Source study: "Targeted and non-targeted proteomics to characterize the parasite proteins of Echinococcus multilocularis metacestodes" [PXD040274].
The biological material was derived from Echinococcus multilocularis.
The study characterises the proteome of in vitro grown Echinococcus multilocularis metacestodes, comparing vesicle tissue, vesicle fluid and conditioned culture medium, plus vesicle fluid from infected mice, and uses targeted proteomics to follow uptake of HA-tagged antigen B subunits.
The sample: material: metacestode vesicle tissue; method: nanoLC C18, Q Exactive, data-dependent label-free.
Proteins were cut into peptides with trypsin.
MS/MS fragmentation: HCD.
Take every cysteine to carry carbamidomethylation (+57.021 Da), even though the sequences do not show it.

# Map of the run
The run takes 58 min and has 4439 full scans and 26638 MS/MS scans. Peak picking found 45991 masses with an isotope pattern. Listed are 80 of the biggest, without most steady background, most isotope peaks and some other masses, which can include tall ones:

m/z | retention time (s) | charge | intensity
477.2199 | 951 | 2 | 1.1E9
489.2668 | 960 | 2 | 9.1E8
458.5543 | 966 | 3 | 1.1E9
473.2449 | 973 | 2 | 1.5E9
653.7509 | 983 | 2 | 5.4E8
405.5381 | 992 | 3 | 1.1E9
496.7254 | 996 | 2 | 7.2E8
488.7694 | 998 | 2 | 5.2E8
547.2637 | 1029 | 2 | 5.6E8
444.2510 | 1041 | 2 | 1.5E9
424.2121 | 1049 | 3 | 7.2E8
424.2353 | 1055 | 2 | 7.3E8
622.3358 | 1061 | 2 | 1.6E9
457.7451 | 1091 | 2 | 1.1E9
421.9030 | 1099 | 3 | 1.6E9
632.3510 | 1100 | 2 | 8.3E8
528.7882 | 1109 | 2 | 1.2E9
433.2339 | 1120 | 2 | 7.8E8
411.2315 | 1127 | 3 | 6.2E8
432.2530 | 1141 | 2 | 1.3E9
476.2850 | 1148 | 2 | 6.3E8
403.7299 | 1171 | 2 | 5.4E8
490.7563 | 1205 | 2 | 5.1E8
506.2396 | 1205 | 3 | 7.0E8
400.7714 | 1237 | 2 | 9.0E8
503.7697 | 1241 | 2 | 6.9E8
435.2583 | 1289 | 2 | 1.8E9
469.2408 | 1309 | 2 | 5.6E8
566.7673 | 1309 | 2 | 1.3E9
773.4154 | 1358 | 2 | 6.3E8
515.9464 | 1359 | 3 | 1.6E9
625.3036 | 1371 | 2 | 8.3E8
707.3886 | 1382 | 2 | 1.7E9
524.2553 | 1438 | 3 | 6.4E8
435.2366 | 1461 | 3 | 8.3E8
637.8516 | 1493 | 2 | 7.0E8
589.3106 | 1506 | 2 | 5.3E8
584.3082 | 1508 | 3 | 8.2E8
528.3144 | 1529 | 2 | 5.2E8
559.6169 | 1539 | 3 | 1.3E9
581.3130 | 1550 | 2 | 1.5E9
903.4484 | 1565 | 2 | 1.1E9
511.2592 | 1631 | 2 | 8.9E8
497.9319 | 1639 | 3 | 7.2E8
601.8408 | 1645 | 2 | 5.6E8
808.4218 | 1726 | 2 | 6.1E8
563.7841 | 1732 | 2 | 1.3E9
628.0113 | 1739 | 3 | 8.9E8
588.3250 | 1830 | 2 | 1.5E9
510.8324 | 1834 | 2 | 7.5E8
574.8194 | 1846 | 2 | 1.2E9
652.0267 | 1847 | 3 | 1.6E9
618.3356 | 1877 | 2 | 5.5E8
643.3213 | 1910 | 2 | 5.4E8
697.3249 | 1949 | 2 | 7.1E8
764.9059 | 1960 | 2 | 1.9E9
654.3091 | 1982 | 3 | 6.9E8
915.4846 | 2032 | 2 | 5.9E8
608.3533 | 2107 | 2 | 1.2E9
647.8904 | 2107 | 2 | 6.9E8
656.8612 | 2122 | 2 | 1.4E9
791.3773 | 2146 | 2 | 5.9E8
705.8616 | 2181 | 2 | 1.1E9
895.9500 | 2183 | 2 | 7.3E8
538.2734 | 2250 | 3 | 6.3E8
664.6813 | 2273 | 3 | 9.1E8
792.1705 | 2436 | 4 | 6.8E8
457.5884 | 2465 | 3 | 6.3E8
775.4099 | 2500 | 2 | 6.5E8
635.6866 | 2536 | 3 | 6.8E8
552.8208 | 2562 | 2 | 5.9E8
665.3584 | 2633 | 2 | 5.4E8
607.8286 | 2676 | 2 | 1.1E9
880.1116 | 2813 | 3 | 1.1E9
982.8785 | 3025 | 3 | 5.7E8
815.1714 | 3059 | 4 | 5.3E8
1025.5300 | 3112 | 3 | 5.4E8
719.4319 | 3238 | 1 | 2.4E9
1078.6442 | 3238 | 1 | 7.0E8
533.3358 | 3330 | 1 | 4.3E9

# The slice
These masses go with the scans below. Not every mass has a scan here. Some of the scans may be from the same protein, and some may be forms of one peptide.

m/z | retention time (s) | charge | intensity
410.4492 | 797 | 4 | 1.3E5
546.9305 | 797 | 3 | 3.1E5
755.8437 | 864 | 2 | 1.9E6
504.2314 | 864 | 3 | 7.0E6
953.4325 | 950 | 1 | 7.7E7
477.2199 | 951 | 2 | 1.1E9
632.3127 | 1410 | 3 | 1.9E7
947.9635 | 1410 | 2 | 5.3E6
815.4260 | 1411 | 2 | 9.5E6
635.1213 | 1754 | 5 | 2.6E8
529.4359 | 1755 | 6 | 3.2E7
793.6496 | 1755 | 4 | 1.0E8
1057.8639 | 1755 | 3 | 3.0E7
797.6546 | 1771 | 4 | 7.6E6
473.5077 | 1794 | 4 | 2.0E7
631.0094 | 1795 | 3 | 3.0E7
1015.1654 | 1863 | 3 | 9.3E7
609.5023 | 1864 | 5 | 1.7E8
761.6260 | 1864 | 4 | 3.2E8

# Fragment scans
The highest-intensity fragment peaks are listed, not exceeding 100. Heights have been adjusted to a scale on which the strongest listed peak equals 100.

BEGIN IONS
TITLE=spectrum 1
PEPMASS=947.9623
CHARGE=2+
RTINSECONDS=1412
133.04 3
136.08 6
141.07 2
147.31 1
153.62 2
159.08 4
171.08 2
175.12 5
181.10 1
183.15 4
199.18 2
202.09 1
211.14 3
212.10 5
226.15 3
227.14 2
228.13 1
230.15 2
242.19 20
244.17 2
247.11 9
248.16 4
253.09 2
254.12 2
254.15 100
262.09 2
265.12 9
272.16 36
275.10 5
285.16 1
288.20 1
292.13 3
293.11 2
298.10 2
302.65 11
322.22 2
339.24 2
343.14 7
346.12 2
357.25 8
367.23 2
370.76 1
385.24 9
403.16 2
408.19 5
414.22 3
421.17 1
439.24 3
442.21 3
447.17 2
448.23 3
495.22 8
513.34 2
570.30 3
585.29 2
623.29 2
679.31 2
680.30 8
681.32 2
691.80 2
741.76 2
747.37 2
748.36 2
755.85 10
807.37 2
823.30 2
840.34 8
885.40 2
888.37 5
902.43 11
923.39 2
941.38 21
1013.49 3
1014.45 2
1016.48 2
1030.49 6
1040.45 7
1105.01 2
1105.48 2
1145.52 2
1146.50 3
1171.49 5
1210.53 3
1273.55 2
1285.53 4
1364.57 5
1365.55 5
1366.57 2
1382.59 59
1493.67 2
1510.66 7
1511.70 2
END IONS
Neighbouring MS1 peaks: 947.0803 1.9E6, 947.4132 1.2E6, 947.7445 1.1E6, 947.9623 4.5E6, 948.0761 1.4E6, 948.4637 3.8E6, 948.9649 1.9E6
Proposed peptide: GTLLKPNMVTCGQSCTK
Certainty: high
Runners-up: none found
Source protein: Fructose-bisphosphate aldolase (FBPA, Q9GP32)
Interpreted peaks: 133.04: immonium C(cam), 141.07: b2-H2O, 159.08: b2, 212.10: int(PN), 226.15: int(KP), 230.15: y2-H2O, 242.19: int(LK), 244.17: a3, 248.16: y2, 254.15: b3-H2O, 262.09: int(TC), 272.16: b3, 339.24: int(LKP), 343.14: int(PNM), 346.12: int(CGQ), 357.25: a4, 367.23: b4-H2O, 385.24: b4, 408.19: y3, 442.21: int(PNMV), 447.17: int(TCGQ), 495.22: y4, 513.34: b5, 623.29: y5, 680.30: y6, 691.80: y12²⁺, 755.85: y13²⁺, 823.30: y7-NH3, 840.34: y7, 941.38: y8, 1040.45: y9, 1171.49: y10, 1285.53: y11, 1364.57: y12-H2O, 1365.55: y12-NH3, 1382.59: y12, 1493.67: y13-NH3, 1510.66: y13

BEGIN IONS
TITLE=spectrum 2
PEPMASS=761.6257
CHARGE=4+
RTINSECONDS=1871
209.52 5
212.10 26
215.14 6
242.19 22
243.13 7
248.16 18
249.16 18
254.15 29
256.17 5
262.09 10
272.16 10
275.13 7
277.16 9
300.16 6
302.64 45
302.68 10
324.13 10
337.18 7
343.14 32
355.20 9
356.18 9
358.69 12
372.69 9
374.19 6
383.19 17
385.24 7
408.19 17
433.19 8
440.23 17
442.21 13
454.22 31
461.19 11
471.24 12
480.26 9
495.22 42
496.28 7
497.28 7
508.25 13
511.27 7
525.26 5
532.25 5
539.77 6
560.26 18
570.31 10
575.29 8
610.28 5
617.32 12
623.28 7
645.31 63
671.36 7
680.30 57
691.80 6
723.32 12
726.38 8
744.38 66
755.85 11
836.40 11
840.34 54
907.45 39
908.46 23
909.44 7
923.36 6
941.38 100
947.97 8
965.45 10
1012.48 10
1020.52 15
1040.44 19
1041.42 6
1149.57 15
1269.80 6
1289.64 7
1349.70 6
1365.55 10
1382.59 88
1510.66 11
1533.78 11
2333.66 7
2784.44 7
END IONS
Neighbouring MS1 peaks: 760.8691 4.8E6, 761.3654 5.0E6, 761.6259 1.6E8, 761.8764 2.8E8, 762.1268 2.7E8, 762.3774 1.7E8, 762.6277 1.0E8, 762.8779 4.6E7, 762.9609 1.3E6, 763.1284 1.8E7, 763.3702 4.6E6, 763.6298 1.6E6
Compared with scan 1, the neutral mass is about 1148.56 Da heavier. Recurring here: scan 1's y5, y6, y7, y8, y9, y12, y12²⁺ and y13²⁺.
Proposed peptide: ALADHHVYLEGTLLKPNMVTCGQSCTK
Certainty: high
Runners-up: none found
Source protein: Fructose-bisphosphate aldolase (FBPA, Q9GP32)
Interpreted peaks: 212.10: int(PN), 215.14: int(TL), 242.19: int(LK), 243.13: int(LE), 248.16: y2, 249.16: int(YL-CO), 254.15: int(GTL-H2O), 256.17: b3, 262.09: int(TC), 272.16: int(GTL), 275.13: int(HH), 277.16: int(YL), 300.16: int(LAD), 324.13: int(ADH), 343.14: int(PNM), 372.69: b7²⁺, 374.19: int(HHV), 385.24: int(GTLL), 408.19: y3, 442.21: int(PNMV), 454.22: b8²⁺, 461.19: int(ADHH), 471.24: int(KPNM), 480.26: a5, 495.22: y4, 508.25: b5, 575.29: b10²⁺, 617.32: a6, 623.28: y5, 645.31: b6, 680.30: y6, 691.80: y12²⁺, 744.38: b7, 755.85: y13²⁺, 840.34: y7, 907.45: b8, 923.36: y8-H2O, 941.38: y8, 947.97: y17²⁺, 1012.48: y18²⁺, 1020.52: b9, 1040.44: y9, 1149.57: b10, 1289.64: b12-H2O, 1365.55: y12-NH3, 1382.59: y12

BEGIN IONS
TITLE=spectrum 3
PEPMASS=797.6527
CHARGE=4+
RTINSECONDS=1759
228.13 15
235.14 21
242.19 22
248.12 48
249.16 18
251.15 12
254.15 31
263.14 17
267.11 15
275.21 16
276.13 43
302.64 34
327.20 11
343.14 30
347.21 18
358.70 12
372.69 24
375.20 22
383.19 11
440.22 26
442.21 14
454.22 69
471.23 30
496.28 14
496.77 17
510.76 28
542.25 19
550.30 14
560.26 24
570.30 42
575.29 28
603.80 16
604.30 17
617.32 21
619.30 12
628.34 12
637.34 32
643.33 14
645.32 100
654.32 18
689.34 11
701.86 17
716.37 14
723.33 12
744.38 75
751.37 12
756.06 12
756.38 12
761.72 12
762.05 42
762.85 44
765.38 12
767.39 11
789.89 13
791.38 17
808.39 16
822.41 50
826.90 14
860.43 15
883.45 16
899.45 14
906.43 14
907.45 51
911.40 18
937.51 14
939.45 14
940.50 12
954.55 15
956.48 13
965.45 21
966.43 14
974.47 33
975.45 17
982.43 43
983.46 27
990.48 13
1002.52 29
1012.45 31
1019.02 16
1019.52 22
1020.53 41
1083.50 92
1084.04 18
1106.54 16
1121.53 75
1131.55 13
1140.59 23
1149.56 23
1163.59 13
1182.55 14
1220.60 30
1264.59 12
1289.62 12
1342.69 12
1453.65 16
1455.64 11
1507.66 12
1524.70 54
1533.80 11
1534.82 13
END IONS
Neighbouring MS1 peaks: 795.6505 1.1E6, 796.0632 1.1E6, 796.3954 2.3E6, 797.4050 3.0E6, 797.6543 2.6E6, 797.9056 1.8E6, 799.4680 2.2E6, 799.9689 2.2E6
Against scan 2, the neutral mass is about 144.11 Da heavier. Recurring here: scan 2's b6, b7, b7²⁺, b8, b8²⁺, b9, b10 and b10²⁺.
Proposed peptide: ALADHHVYLEGTLLKPNM(ox)VTCGQSCTKK
Certainty: fairly high
Runners-up: none found
Source protein: Fructose-bisphosphate aldolase (FBPA, Q9GP32)
Interpreted peaks: 275.21: y2, 372.69: b7²⁺, 454.22: b8²⁺, 510.76: b9²⁺, 575.29: b10²⁺, 603.80: b11²⁺, 604.30: b11²⁺ iso1, 645.32: b6, 654.32: b12²⁺, 701.86: b13-H2O²⁺, 744.38: b7, 751.37: y6, 808.39: y7, 907.45: b8, 1002.52: b9-H2O, 1020.53: b9, 1131.55: b10-H2O, 1149.56: b10, 1289.62: b12-H2O, 1533.80: b14, 1534.82: b14 iso1

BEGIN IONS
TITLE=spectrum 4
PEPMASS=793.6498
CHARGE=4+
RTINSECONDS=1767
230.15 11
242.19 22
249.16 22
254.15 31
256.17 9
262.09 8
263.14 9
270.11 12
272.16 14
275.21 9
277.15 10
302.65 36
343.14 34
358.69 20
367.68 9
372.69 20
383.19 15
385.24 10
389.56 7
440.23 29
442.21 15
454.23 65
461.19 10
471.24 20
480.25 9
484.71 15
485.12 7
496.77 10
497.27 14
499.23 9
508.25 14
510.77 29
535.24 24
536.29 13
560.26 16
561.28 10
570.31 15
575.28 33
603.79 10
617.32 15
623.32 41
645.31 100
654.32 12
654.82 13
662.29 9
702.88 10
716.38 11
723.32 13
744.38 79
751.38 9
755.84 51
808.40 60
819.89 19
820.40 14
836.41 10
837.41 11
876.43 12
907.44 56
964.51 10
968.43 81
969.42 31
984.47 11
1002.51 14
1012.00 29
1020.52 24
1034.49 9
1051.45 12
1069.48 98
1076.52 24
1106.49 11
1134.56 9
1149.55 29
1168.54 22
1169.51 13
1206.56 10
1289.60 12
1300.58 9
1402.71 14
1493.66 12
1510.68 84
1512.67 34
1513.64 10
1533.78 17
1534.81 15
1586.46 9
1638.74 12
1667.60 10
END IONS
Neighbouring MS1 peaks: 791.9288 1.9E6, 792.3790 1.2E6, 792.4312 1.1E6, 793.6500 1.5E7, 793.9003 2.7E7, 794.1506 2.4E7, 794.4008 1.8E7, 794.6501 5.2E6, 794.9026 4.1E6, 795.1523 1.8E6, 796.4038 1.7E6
Relative to scan 3, this peptide measures about 16.01 Da lighter. Shared peaks include scan 3's b10, b10²⁺, b11²⁺, b12²⁺, b14, y2, y6 and y7.
Proposed peptide: ALADHHVYLEGTLLKPNMVTCGQSCTKK
Certainty: high
Runners-up: none found
Source protein: Fructose-bisphosphate aldolase (FBPA, Q9GP32)
Interpreted peaks: 242.19: int(LK), 249.16: int(YL-CO), 254.15: int(GTL-H2O), 256.17: b3, 262.09: int(TC), 263.14: int(VY), 272.16: int(GTL), 275.21: y2, 277.15: int(YL), 343.14: int(PNM), 367.68: y6-NH3²⁺, 372.69: b7²⁺, 385.24: int(GTLL), 442.21: int(PNMV), 454.23: b8²⁺, 461.19: int(ADHH), 471.24: int(KPNM), 480.25: a5, 484.71: y8²⁺, 508.25: b5, 510.77: b9²⁺, 535.24: y9²⁺, 536.29: y4, 575.28: b10²⁺, 603.79: b11²⁺, 617.32: a6, 623.32: y5, 645.31: b6, 654.32: b12²⁺, 716.38: a7, 744.38: b7, 751.38: y6, 755.84: y13²⁺, 808.40: y7, 819.89: y14²⁺, 876.43: y15²⁺, 907.44: b8, 968.43: y8, 1002.51: b18²⁺, 1012.00: y18²⁺, 1020.52: b9, 1051.45: y9-H2O, 1069.48: y9, 1076.52: y19²⁺, 1149.55: b10, 1168.54: y10, 1402.71: b13-H2O, 1493.66: y13-NH3, 1510.68: y13, 1533.78: b14

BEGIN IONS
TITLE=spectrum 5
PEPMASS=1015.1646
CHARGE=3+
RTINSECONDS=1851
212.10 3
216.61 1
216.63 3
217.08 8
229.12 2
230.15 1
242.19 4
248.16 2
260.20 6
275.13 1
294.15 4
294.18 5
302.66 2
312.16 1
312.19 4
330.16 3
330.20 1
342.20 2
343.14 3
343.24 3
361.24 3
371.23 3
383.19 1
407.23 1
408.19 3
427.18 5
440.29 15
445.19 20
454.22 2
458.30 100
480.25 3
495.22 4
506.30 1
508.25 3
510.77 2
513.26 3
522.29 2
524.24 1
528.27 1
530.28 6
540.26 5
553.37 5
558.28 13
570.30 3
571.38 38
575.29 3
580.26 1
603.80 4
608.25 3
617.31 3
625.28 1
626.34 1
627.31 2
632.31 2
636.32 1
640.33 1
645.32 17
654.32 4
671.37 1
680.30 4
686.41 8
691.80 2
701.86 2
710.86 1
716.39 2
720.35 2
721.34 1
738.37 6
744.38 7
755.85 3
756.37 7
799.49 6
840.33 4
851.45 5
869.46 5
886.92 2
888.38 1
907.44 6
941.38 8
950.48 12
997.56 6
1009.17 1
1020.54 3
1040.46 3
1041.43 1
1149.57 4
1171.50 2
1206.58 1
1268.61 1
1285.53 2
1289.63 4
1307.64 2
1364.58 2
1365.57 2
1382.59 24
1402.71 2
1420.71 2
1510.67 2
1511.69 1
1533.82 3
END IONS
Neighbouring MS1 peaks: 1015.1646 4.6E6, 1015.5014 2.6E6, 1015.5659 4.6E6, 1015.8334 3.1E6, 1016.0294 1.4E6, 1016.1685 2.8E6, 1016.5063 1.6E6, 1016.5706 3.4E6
The same neutral mass as scan 2, in a different charge state and at about the same time. The peaks in common include scan 2's y4, y6, y7, y8, y9, y12, y12²⁺ and y13²⁺.
Proposed peptide: ALADHHVYLEGTLLKPNMVTCGQSCTK
Certainty: high
Runners-up: none found
Source protein: Fructose-bisphosphate aldolase (FBPA, Q9GP32)
Interpreted peaks: 230.15: y2-H2O, 248.16: y2, 343.14: int(PNM), 408.19: y3, 454.22: b8²⁺, 480.25: a5, 495.22: y4, 508.25: b5, 510.77: b9²⁺, 575.29: b10²⁺, 603.80: b11²⁺, 617.31: a6, 627.31: b6-H2O, 645.32: b6, 654.32: b12²⁺, 680.30: y6, 691.80: y12²⁺, 701.86: b13-H2O²⁺, 710.86: b13²⁺, 716.39: a7, 744.38: b7, 755.85: y13²⁺, 840.33: y7, 907.44: b8, 941.38: y8, 1009.17: precursor-H2O³⁺, 1020.54: b9, 1040.46: y9, 1149.57: b10, 1171.50: y10, 1206.58: b11, 1268.61: y22²⁺, 1285.53: y11, 1289.63: b12-H2O, 1307.64: b12, 1364.58: y12-H2O, 1365.57: y12-NH3, 1382.59: y12, 1402.71: b13-H2O, 1420.71: b13, 1510.67: y13, 1533.82: b14

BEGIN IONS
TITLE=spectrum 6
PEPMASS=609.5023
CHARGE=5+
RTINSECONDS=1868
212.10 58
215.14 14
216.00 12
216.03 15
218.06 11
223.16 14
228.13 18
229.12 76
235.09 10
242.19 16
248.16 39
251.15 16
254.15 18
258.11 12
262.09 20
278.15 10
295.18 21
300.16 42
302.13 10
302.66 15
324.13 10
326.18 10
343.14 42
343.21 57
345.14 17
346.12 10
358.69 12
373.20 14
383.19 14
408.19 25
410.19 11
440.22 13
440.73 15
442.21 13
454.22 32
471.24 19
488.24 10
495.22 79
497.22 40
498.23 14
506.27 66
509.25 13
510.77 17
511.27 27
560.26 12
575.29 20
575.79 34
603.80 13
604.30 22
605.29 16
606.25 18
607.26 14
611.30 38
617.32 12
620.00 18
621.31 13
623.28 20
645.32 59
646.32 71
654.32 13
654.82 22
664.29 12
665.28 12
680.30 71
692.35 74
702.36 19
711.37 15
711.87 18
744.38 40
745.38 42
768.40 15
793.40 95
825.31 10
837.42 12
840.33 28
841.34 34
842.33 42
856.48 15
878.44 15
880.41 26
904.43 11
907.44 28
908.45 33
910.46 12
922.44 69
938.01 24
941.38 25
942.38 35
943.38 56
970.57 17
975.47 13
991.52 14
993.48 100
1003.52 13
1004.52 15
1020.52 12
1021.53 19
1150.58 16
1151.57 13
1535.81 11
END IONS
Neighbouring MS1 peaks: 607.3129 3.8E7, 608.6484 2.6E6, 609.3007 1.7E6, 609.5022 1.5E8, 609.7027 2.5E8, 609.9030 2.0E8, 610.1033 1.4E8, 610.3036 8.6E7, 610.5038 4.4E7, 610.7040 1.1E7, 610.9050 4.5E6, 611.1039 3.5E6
Same neutral mass as scan 2, at another charge and at about the same time. Shared peaks include that scan's b10²⁺, y2, y3, y4, y5, y6, y7 and y8.
Proposed peptide: ALADHHVYLEGTLLKPNMVTCGQSCTK
Certainty: high
Runners-up: none found
Source protein: Fructose-bisphosphate aldolase (FBPA, Q9GP32)
Interpreted peaks: 248.16: y2, 300.16: int(LAD), 324.13: int(ADH), 343.14: int(PNM), 346.12: int(CGQ), 408.19: y3, 442.21: int(PNMV), 454.22: b8²⁺, 471.24: int(KPNM), 495.22: y4, 510.77: b9²⁺, 575.29: b10²⁺, 603.80: b11²⁺, 606.25: y5-NH3, 617.32: a6, 623.28: y5, 645.32: b6, 654.32: b12²⁺, 680.30: y6, 744.38: b7, 840.33: y7, 907.44: b8, 941.38: y8, 1020.52: b9

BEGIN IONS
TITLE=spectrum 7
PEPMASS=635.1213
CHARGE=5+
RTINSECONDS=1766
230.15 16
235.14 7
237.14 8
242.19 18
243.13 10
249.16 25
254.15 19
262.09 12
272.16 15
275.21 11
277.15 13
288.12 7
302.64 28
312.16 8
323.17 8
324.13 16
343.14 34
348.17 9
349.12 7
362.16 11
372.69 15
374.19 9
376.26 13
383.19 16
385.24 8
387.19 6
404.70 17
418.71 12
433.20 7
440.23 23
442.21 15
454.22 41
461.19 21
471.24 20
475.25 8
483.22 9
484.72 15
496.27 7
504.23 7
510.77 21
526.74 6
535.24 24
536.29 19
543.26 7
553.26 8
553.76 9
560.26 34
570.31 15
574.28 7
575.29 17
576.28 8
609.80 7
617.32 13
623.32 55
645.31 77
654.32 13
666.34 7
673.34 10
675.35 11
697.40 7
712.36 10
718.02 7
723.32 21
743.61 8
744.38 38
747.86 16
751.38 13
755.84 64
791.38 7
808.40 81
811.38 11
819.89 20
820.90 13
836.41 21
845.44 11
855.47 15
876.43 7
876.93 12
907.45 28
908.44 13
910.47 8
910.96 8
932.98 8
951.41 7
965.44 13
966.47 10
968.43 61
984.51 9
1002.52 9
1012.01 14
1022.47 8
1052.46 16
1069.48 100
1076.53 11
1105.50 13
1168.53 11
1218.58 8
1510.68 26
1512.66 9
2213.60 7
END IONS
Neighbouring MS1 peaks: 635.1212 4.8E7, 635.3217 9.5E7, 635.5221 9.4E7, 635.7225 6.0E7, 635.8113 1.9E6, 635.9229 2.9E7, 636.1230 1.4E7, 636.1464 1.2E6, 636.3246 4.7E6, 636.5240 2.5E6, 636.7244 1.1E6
Same neutral mass as scan 4, in a different charge state and at about the same time. Shared peaks include that scan's y9²⁺, y10, y13, y13²⁺, y14²⁺, y15²⁺, y18²⁺ and y19²⁺.
Proposed peptide: ALADHHVYLEGTLLKPNMVTCGQSCTKK
Certainty: high
Runners-up: none found
Source protein: Fructose-bisphosphate aldolase (FBPA, Q9GP32)
Interpreted peaks: 230.15: int(TK), 237.14: int(HV), 242.19: int(LK), 243.13: int(LE), 249.16: int(YL-CO), 254.15: int(GTL-H2O), 262.09: int(TC), 272.16: int(GTL), 275.21: y2, 277.15: int(YL), 288.12: int(EGT), 312.16: y5²⁺, 324.13: int(ADH), 343.14: int(PNM), 349.12: int(SCT), 372.69: b7²⁺, 374.19: int(HHV), 376.26: y3, 385.24: int(GTLL), 404.70: y7²⁺, 454.22: b8²⁺, 461.19: int(ADHH), 471.24: int(KPNM), 484.72: y8²⁺, 504.23: y13³⁺, 510.77: b9²⁺, 526.74: y9-NH3²⁺, 535.24: y9²⁺, 536.29: y4, 575.29: b10²⁺, 617.32: a6, 623.32: y5, 645.31: b6, 654.32: b12²⁺, 718.02: y19³⁺, 744.38: b7, 751.38: y6, 755.84: y13²⁺, 791.38: y7-NH3, 808.40: y7, 811.38: y14-NH3²⁺, 819.89: y14²⁺, 876.43: y15²⁺, 876.93: y15²⁺ iso1, 907.45: b8, 932.98: y16²⁺, 951.41: y8-NH3, 966.47: b26³⁺, 968.43: y8, 1002.52: b18²⁺, 1012.01: y18²⁺, 1052.46: y9-NH3, 1069.48: y9, 1076.53: y19²⁺, 1168.53: y10, 1510.68: y13

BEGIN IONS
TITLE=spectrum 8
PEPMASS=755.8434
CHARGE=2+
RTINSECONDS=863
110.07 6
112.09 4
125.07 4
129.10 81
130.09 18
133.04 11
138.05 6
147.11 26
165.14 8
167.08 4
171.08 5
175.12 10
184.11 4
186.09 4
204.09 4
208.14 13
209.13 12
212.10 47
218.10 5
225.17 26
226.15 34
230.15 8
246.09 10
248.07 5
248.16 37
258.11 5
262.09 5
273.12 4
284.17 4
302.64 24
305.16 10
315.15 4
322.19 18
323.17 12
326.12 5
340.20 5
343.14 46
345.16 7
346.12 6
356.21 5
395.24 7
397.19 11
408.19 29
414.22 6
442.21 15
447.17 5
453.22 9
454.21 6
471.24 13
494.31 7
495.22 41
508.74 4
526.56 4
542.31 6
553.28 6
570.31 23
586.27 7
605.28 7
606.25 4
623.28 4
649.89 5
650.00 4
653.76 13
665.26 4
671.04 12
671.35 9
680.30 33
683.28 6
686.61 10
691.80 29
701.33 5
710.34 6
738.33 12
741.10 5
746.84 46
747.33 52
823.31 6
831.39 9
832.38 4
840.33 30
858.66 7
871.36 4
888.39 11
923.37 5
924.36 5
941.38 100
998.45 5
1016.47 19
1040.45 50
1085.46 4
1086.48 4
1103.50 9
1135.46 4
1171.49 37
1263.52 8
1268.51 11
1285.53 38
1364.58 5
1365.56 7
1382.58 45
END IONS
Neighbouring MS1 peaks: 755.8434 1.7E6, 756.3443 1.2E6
Against scan 1, the neutral mass is about 384.24 Da lighter. The peaks in common include that scan's y6, y7, y8, y9, y10, y11, y12 and y12²⁺.
Proposed peptide: KPNMVTCGQSCTK
Certainty: high
Runners-up: none found
Source protein: Fructose-bisphosphate aldolase (FBPA, Q9GP32)
Interpreted peaks: 129.10: y1-H2O, 130.09: y1-NH3, 133.04: immonium C(cam), 147.11: y1, 184.11: int(PN-CO), 186.09: int(GQ), 208.14: b2-H2O, 209.13: b2-NH3, 212.10: int(PN), 218.10: int(NM-CO), 226.15: b2, 230.15: y2-H2O, 246.09: int(NM), 248.07: int(SC), 248.16: y2, 262.09: int(TC), 273.12: int(GQS), 322.19: b3-H2O, 323.17: b3-NH3, 340.20: b3, 343.14: int(PNM), 345.16: int(NMV), 346.12: int(CGQ), 408.19: y3, 442.21: int(PNMV), 447.17: int(TCGQ), 454.21: b4-NH3, 471.24: b4, 495.22: y4, 508.74: b9²⁺, 542.31: a5, 553.28: b5-NH3, 570.31: b5, 606.25: y5-NH3, 623.28: y5, 671.35: b6, 680.30: y6, 683.28: y12-NH3²⁺, 691.80: y12²⁺, 746.84: precursor-H2O²⁺, 747.33: precursor-NH3²⁺, 823.31: y7-NH3, 831.39: b7, 840.33: y7, 888.39: b8, 923.37: y8-H2O, 924.36: y8-NH3, 941.38: y8, 998.45: b9-H2O, 1016.47: b9, 1040.45: y9, 1086.48: b10-NH3, 1103.50: b10, 1171.49: y10, 1263.52: b11, 1268.51: y11-NH3, 1285.53: y11, 1364.58: b12, 1365.56: y12-NH3, 1382.58: y12

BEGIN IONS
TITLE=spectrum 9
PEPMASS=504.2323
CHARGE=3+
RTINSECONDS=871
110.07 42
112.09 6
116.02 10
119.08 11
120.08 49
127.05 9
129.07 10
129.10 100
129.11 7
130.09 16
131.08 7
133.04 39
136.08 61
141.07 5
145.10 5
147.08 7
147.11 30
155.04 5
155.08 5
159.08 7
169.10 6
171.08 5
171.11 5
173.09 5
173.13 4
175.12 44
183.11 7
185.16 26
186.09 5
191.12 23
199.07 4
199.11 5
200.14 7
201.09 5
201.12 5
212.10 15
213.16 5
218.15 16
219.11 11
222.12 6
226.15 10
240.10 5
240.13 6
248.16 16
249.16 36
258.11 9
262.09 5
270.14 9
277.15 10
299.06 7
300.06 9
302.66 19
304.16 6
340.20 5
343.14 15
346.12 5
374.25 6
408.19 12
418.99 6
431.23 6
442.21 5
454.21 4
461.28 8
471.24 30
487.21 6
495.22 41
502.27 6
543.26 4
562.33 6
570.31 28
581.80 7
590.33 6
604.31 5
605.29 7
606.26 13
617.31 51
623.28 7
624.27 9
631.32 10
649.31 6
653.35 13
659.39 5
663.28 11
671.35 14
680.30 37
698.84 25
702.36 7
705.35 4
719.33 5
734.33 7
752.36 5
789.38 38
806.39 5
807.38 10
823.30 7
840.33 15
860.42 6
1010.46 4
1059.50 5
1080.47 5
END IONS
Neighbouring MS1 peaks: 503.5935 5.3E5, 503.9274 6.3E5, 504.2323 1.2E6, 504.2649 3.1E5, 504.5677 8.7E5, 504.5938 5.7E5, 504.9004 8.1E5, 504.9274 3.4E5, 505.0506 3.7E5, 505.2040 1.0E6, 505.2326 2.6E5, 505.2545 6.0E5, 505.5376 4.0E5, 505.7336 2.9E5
Same neutral mass as scan 8, at another charge and at about the same time. Recurring here: scan 8's b6, y1, y2, y3, y4, y5, y6 and y7.
Proposed peptide: KPNMVTCGQSCTK
Certainty: high
Runners-up: none found
Source protein: Fructose-bisphosphate aldolase (FBPA, Q9GP32)
Interpreted peaks: 129.10: y1-H2O, 130.09: y1-NH3, 133.04: immonium C(cam), 147.11: y1, 226.15: b2, 248.16: y2, 340.20: b3, 343.14: int(PNM), 346.12: int(CGQ), 408.19: y3, 442.21: int(PNMV), 454.21: b4-NH3, 471.24: b4, 495.22: y4, 543.26: int(PNMVT), 570.31: b5, 606.26: y5-NH3, 623.28: y5, 653.35: b6-H2O, 663.28: y6-NH3, 671.35: b6, 680.30: y6, 823.30: y7-NH3, 840.33: y7

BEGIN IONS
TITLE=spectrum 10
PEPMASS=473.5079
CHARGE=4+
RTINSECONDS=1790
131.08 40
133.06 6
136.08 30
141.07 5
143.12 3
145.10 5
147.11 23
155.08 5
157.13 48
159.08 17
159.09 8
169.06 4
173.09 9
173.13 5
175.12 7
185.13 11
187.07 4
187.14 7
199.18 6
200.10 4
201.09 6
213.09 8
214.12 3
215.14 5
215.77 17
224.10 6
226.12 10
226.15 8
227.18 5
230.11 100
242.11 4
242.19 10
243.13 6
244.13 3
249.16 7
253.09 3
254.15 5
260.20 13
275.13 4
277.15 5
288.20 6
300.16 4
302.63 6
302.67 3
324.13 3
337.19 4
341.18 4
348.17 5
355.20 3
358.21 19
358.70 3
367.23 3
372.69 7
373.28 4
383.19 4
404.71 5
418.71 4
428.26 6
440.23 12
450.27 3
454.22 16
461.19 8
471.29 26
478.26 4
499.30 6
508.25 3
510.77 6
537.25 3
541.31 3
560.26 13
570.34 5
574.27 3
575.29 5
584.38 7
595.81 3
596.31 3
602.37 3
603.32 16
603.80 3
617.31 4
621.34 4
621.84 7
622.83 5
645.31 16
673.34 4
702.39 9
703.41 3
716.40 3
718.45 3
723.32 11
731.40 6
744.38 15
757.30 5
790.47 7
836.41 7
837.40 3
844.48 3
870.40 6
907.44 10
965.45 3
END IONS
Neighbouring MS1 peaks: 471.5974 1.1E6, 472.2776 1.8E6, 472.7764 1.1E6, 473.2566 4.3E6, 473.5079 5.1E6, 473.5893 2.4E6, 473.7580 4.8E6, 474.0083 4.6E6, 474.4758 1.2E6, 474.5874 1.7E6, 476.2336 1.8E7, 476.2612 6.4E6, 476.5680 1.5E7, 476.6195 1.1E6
Compared with scan 5, the neutral mass is about 1152.47 Da lighter. The peaks in common include scan 5's b5, b6, b7, b8, b8²⁺, b9²⁺, b10²⁺ and b11²⁺. Moved by the same mass: scan 5's y11 to 133.06 (y1 here), y12 to 230.11 (y2 here), y13 to 358.21 (y3 here).
Proposed peptide: ALADHHVYLEGTLLKPN
Certainty: high
Runners-up: none found
Source protein: Fructose-bisphosphate aldolase (FBPA, Q9GP32)
Interpreted peaks: 131.08: int(GT-CO), 133.06: y1, 136.08: immonium Y, 141.07: int(GT-H2O), 157.13: a2, 159.08: int(GT), 185.13: b2, 187.07: int(AD), 187.14: int(TL-CO), 199.18: int(LL-CO), 213.09: y2-NH3, 215.14: int(TL), 215.77: b6³⁺, 226.15: int(KP), 227.18: int(LL), 230.11: y2, 242.19: int(LK), 243.13: int(LE), 249.16: int(YL-CO), 253.09: int(DH), 275.13: int(HH), 277.15: int(YL), 300.16: int(LAD), 324.13: int(ADH), 341.18: y3-NH3, 358.21: y3, 372.69: b7²⁺, 454.22: b8²⁺, 461.19: int(ADHH), 471.29: y4, 508.25: b5, 510.77: b9²⁺, 537.25: int(HHVY), 575.29: b10²⁺, 584.38: y5, 603.80: b11²⁺, 617.31: a6, 645.31: b6, 744.38: b7, 907.44: b8

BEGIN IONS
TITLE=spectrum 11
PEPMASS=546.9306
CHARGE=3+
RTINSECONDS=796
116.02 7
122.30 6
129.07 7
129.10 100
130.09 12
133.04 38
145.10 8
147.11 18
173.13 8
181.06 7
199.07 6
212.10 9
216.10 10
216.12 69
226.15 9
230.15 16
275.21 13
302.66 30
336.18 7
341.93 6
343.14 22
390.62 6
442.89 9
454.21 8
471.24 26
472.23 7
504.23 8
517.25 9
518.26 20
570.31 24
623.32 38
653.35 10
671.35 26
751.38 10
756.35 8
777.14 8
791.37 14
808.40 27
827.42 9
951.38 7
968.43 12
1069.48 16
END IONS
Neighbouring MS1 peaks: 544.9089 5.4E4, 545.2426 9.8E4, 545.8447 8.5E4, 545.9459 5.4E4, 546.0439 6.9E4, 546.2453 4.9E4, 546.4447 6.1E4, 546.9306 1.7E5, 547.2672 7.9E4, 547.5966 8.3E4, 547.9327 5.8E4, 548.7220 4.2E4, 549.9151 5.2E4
Against scan 9, this peptide measures about 128.09 Da heavier. Recurring here: scan 9's b2, b4, b5, b6 and y1. Shifted by that mass: scan 9's y4 to 623.32 (y5 here), y5 to 751.38 (y6 here), y6 to 808.40 (y7 here), y7 to 968.43 (y8 here).
Proposed peptide: KPNMVTCGQSCTKK
Certainty: high
Runners-up: none found
Source protein: Fructose-bisphosphate aldolase (FBPA, Q9GP32)
Interpreted peaks: 129.10: y1-H2O, 130.09: y1-NH3, 133.04: immonium C(cam), 147.11: y1, 226.15: b2, 275.21: y2, 336.18: b6²⁺, 343.14: int(PNM), 454.21: b4-NH3, 471.24: b4, 504.23: y13³⁺, 570.31: b5, 623.32: y5, 653.35: b6-H2O, 671.35: b6, 751.38: y6, 791.37: y7-NH3, 808.40: y7, 968.43: y8, 1069.48: y9

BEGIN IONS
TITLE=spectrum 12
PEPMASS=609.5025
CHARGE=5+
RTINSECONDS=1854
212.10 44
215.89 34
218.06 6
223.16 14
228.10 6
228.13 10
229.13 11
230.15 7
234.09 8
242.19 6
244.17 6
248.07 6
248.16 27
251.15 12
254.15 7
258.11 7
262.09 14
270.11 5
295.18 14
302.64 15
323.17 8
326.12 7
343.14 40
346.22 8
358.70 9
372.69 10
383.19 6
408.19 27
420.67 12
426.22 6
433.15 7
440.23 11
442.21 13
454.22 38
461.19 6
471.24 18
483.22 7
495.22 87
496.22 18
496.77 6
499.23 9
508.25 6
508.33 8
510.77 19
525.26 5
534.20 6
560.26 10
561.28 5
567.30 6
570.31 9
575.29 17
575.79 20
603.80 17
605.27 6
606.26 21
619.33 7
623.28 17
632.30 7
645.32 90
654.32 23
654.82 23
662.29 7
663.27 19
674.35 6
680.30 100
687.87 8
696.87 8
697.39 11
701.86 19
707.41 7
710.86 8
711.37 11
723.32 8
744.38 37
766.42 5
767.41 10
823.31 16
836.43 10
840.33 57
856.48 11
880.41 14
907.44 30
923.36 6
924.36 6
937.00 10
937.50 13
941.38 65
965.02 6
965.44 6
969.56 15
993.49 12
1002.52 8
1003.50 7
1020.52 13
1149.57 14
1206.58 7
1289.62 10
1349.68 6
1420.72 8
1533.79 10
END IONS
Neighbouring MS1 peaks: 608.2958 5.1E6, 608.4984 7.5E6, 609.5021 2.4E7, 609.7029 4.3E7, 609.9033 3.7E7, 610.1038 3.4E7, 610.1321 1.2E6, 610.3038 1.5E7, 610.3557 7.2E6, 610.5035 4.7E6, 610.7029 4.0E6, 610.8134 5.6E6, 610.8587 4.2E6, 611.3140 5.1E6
Same precursor as scan 6 and at about the same time. Recurring here: scan 6's b12²⁺, y2, y3, y4, y5, y6, y7 and y8.
Proposed peptide: ALADHHVYLEGTLLKPNMVTCGQSCTK
Certainty: high
Runners-up: none found
Source protein: Fructose-bisphosphate aldolase (FBPA, Q9GP32)
Interpreted peaks: 212.10: int(PN), 218.06: int(CG), 230.15: y2-H2O, 234.09: int(TC-CO), 242.19: int(LK), 248.07: int(SC), 248.16: y2, 262.09: int(TC), 343.14: int(PNM), 372.69: b7²⁺, 408.19: y3, 420.67: y7²⁺, 433.15: int(CGQS), 442.21: int(PNMV), 454.22: b8²⁺, 461.19: int(ADHH), 495.22: y4, 508.25: b5, 510.77: b9²⁺, 575.29: b10²⁺, 575.79: b10²⁺ iso1, 603.80: b11²⁺, 605.27: y5-H2O, 606.26: y5-NH3, 623.28: y5, 632.30: y17³⁺, 645.32: b6, 654.32: b12²⁺, 654.82: b12²⁺ iso1, 662.29: y6-H2O, 663.27: y6-NH3, 680.30: y6, 701.86: b13-H2O²⁺, 710.86: b13²⁺, 711.37: b13²⁺ iso1, 744.38: b7, 767.41: b14²⁺, 823.31: y7-NH3, 840.33: y7, 907.44: b8, 923.36: y8-H2O, 924.36: y8-NH3, 937.00: b17²⁺, 937.50: b17²⁺ iso1, 941.38: y8, 1002.52: b18²⁺, 1020.52: b9, 1149.57: b10, 1206.58: b11, 1289.62: b12-H2O, 1420.72: b13, 1533.79: b14

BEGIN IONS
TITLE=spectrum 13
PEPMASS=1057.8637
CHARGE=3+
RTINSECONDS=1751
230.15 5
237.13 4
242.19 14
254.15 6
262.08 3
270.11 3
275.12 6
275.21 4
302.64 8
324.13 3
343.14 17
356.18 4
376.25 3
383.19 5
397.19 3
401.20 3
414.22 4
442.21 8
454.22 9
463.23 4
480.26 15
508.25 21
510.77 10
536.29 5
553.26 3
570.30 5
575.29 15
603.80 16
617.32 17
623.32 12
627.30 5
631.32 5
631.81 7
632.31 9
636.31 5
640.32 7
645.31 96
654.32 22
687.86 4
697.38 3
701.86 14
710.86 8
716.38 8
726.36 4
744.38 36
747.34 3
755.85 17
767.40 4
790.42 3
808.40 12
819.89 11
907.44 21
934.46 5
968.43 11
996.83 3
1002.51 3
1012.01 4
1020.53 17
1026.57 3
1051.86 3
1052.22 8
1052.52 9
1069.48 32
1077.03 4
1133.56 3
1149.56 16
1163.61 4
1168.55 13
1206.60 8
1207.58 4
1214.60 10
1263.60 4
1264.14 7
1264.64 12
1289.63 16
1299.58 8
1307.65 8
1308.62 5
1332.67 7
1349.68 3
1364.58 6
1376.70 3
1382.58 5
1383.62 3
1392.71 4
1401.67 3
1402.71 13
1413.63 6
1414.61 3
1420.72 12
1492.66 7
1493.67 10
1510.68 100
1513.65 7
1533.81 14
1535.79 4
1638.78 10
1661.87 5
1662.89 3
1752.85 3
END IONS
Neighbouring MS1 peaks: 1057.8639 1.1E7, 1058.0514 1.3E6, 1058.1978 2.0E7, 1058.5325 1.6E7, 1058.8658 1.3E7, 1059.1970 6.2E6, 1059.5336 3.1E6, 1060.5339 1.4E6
The same neutral mass as scan 4, in a different charge state and at about the same time. Shared peaks include scan 4's y7, y8, y9, y10, y13, y13²⁺, y14²⁺ and y18²⁺.
Proposed peptide: ALADHHVYLEGTLLKPNMVTCGQSCTKK
Certainty: high
Runners-up: none found
Source protein: Fructose-bisphosphate aldolase (FBPA, Q9GP32)
Interpreted peaks: 230.15: int(TK), 237.13: int(HV), 242.19: int(LK), 262.08: int(TC), 275.12: int(HH), 275.21: y2, 324.13: int(ADH), 343.14: int(PNM), 376.25: y3, 401.20: int(LEGT), 442.21: int(PNMV), 454.22: b8²⁺, 480.26: a5, 508.25: b5, 510.77: b9²⁺, 536.29: y4, 575.29: b10²⁺, 603.80: b11²⁺, 617.32: a6, 623.32: y5, 627.30: b6-H2O, 645.31: b6, 654.32: b12²⁺, 701.86: b13-H2O²⁺, 710.86: b13²⁺, 716.38: a7, 726.36: b7-H2O, 744.38: b7, 747.34: y13-NH3²⁺, 755.85: y13²⁺, 767.40: b14²⁺, 808.40: y7, 819.89: y14²⁺, 907.44: b8, 968.43: y8, 1012.01: y18²⁺, 1020.53: b9, 1051.86: precursor-H2O³⁺, 1069.48: y9, 1149.56: b10, 1168.55: y10, 1206.60: b11, 1214.60: y21²⁺, 1264.14: y22²⁺, 1264.64: y22²⁺ iso1, 1289.63: b12-H2O, 1299.58: y11, 1307.65: b12, 1332.67: y23²⁺, 1402.71: b13-H2O, 1413.63: y12, 1420.72: b13, 1492.66: y13-H2O, 1493.67: y13-NH3, 1510.68: y13, 1533.81: b14, 1638.78: y14

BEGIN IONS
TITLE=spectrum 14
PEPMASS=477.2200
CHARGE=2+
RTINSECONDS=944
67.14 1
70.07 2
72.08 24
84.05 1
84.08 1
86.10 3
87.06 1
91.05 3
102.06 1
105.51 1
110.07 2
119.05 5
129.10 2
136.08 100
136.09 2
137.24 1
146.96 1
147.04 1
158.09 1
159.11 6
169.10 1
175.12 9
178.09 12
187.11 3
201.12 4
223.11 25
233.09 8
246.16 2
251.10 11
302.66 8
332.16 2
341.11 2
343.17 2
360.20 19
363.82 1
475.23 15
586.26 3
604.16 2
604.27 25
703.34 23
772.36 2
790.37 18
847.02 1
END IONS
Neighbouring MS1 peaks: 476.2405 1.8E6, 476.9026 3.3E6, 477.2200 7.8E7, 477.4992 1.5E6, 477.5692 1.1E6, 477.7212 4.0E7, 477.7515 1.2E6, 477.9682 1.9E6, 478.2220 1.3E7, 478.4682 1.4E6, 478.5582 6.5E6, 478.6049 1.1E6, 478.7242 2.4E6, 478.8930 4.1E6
Proposed peptide: YSVEDNAR
Certainty: high
Runners-up: none found
Source protein: Fructose-bisphosphate aldolase (FBPA, Q9GP32)
Interpreted peaks: 72.08: immonium V, 84.05: immonium E-H2O, 87.06: immonium N, 102.06: immonium E, 136.08: immonium Y, 158.09: y1-NH3, 159.11: int(SV-CO), 169.10: int(SV-H2O), 175.12: y1, 187.11: int(SV), 223.11: a2, 233.09: b2-H2O, 246.16: y2, 251.10: b2, 332.16: b3-H2O, 343.17: y3-NH3, 360.20: y3, 475.23: y4, 586.26: y5-H2O, 604.27: y5, 703.34: y6, 772.36: y7-H2O, 790.37: y7

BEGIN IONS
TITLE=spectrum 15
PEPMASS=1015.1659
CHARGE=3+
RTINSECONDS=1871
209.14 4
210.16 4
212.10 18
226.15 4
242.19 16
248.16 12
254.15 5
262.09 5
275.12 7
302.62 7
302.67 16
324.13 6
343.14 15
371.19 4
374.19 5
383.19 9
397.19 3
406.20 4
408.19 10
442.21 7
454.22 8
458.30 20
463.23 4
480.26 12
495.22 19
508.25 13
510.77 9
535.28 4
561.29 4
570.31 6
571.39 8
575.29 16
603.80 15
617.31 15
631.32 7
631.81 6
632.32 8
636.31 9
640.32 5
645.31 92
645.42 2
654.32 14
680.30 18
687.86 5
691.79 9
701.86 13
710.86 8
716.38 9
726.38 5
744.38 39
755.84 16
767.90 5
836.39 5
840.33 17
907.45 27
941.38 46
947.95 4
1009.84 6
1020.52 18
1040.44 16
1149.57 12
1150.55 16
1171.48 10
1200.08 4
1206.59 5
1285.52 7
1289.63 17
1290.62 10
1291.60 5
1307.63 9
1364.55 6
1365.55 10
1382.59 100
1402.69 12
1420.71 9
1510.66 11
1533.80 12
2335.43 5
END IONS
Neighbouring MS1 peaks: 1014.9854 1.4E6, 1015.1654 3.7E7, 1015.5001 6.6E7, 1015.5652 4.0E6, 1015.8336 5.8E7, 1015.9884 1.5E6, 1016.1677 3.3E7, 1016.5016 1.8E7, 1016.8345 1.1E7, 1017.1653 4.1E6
Same neutral mass as scan 12, at another charge and at about the same time. The peaks in common include scan 12's b13²⁺, b14, y2, y3, y4, y6, y7 and y8.
Proposed peptide: ALADHHVYLEGTLLKPNMVTCGQSCTK
Certainty: high
Runners-up: none found
Source protein: Fructose-bisphosphate aldolase (FBPA, Q9GP32)
Interpreted peaks: 212.10: int(PN), 226.15: int(KP), 242.19: int(LK), 248.16: y2, 262.09: int(TC), 275.12: int(HH), 324.13: int(ADH), 343.14: int(PNM), 371.19: b4, 374.19: int(HHV), 406.20: int(YLE), 408.19: y3, 442.21: int(PNMV), 454.22: b8²⁺, 480.26: a5, 495.22: y4, 508.25: b5, 510.77: b9²⁺, 575.29: b10²⁺, 603.80: b11²⁺, 617.31: a6, 645.31: b6, 654.32: b12²⁺, 680.30: y6, 691.79: y12²⁺, 701.86: b13-H2O²⁺, 710.86: b13²⁺, 716.38: a7, 744.38: b7, 755.84: y13²⁺, 840.33: y7, 907.45: b8, 941.38: y8, 947.95: y17²⁺, 1020.52: b9, 1040.44: y9, 1149.57: b10, 1150.55: y20²⁺, 1171.48: y10, 1200.08: y21²⁺, 1206.59: b11, 1285.52: y11, 1289.63: b12-H2O, 1307.63: b12, 1364.55: y12-H2O, 1365.55: y12-NH3, 1382.59: y12, 1402.69: b13-H2O, 1420.71: b13, 1510.66: y13, 1533.80: b14

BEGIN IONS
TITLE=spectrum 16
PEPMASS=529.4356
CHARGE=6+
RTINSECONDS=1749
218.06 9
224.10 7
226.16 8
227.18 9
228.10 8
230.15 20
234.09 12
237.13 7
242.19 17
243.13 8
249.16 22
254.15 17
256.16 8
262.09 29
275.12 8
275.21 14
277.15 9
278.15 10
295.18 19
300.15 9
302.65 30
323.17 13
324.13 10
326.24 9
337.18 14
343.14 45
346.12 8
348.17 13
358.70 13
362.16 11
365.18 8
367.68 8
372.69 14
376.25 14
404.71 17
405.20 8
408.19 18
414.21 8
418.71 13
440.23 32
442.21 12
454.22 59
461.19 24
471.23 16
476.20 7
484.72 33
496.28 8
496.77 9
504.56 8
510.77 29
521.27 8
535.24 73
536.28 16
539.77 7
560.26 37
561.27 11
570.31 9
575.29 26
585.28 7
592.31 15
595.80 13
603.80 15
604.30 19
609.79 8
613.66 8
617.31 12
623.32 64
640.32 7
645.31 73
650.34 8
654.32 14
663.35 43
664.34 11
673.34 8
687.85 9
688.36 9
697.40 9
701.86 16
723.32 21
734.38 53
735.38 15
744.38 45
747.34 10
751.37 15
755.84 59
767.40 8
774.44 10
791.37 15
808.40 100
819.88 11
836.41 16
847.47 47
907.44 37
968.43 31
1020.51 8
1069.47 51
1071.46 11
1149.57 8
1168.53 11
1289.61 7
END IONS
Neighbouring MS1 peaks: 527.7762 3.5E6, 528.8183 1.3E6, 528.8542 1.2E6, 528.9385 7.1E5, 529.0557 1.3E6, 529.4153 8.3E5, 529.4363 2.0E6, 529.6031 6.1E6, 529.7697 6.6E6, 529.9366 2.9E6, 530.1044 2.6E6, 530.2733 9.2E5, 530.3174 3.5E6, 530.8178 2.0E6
Same neutral mass as scan 4, at another charge and at about the same time. Recurring here: that scan's y7, y8, y8²⁺, y9, y9²⁺, y10, y13²⁺ and y14²⁺.
Proposed peptide: ALADHHVYLEGTLLKPNMVTCGQSCTKK
Certainty: high
Runners-up: none found
Source protein: Fructose-bisphosphate aldolase (FBPA, Q9GP32)
Interpreted peaks: 218.06: int(CG), 226.16: int(KP), 227.18: int(LL), 230.15: int(TK), 234.09: int(TC-CO), 237.13: int(HV), 242.19: int(LK), 243.13: int(LE), 249.16: int(YL-CO), 256.16: b3, 262.09: int(TC), 275.12: int(HH), 275.21: y2, 277.15: int(YL), 300.15: int(LAD), 324.13: int(ADH), 343.14: int(PNM), 346.12: int(CGQ), 367.68: y6-NH3²⁺, 372.69: b7²⁺, 376.25: y3, 404.71: y7²⁺, 442.21: int(PNMV), 454.22: b8²⁺, 461.19: int(ADHH), 471.23: int(KPNM), 476.20: y8-NH3²⁺, 484.72: y8²⁺, 510.77: b9²⁺, 535.24: y9²⁺, 536.28: y4, 575.29: b10²⁺, 603.80: b11²⁺, 604.30: b11²⁺ iso1, 617.31: a6, 623.32: y5, 645.31: b6, 654.32: b12²⁺, 701.86: b13-H2O²⁺, 735.38: b20³⁺, 744.38: b7, 747.34: y13-NH3²⁺, 751.37: y6, 755.84: y13²⁺, 767.40: b14²⁺, 791.37: y7-NH3, 808.40: y7, 819.88: y14²⁺, 907.44: b8, 968.43: y8, 1020.51: b9, 1069.47: y9, 1149.57: b10, 1168.53: y10, 1289.61: b12-H2O

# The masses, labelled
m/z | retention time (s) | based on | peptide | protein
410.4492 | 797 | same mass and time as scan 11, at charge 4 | KPNMVTCGQSCTKK | FBPA
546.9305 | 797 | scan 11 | KPNMVTCGQSCTKK | FBPA
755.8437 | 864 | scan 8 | KPNMVTCGQSCTK | FBPA
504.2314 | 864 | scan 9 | KPNMVTCGQSCTK | FBPA
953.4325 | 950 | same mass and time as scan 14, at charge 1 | YSVEDNAR | FBPA
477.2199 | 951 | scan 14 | YSVEDNAR | FBPA
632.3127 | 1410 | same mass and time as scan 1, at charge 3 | GTLLKPNMVTCGQSCTK | FBPA
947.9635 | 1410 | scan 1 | GTLLKPNMVTCGQSCTK | FBPA
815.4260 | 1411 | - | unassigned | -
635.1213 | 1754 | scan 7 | ALADHHVYLEGTLLKPNMVTCGQSCTKK | FBPA
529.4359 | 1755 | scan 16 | ALADHHVYLEGTLLKPNMVTCGQSCTKK | FBPA
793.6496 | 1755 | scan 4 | ALADHHVYLEGTLLKPNMVTCGQSCTKK | FBPA
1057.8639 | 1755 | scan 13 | ALADHHVYLEGTLLKPNMVTCGQSCTKK | FBPA
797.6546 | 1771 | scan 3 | ALADHHVYLEGTLLKPNM(ox)VTCGQSCTKK | FBPA
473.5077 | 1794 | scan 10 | ALADHHVYLEGTLLKPN | FBPA
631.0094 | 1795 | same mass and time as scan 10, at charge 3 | ALADHHVYLEGTLLKPN | FBPA
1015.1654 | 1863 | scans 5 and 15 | ALADHHVYLEGTLLKPNMVTCGQSCTK | FBPA
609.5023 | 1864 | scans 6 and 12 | ALADHHVYLEGTLLKPNMVTCGQSCTK | FBPA
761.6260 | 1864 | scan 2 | ALADHHVYLEGTLLKPNMVTCGQSCTK | FBPA

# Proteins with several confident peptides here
- Scans 1, 2, 3, 4, 5, 6, 7, 8, 9, 10, 11, 12, 13, 14, 15 and 16: 7 peptides of Fructose-bisphosphate aldolase (FBPA, Q9GP32). These scans cover residues 216-251 of its 363 residues.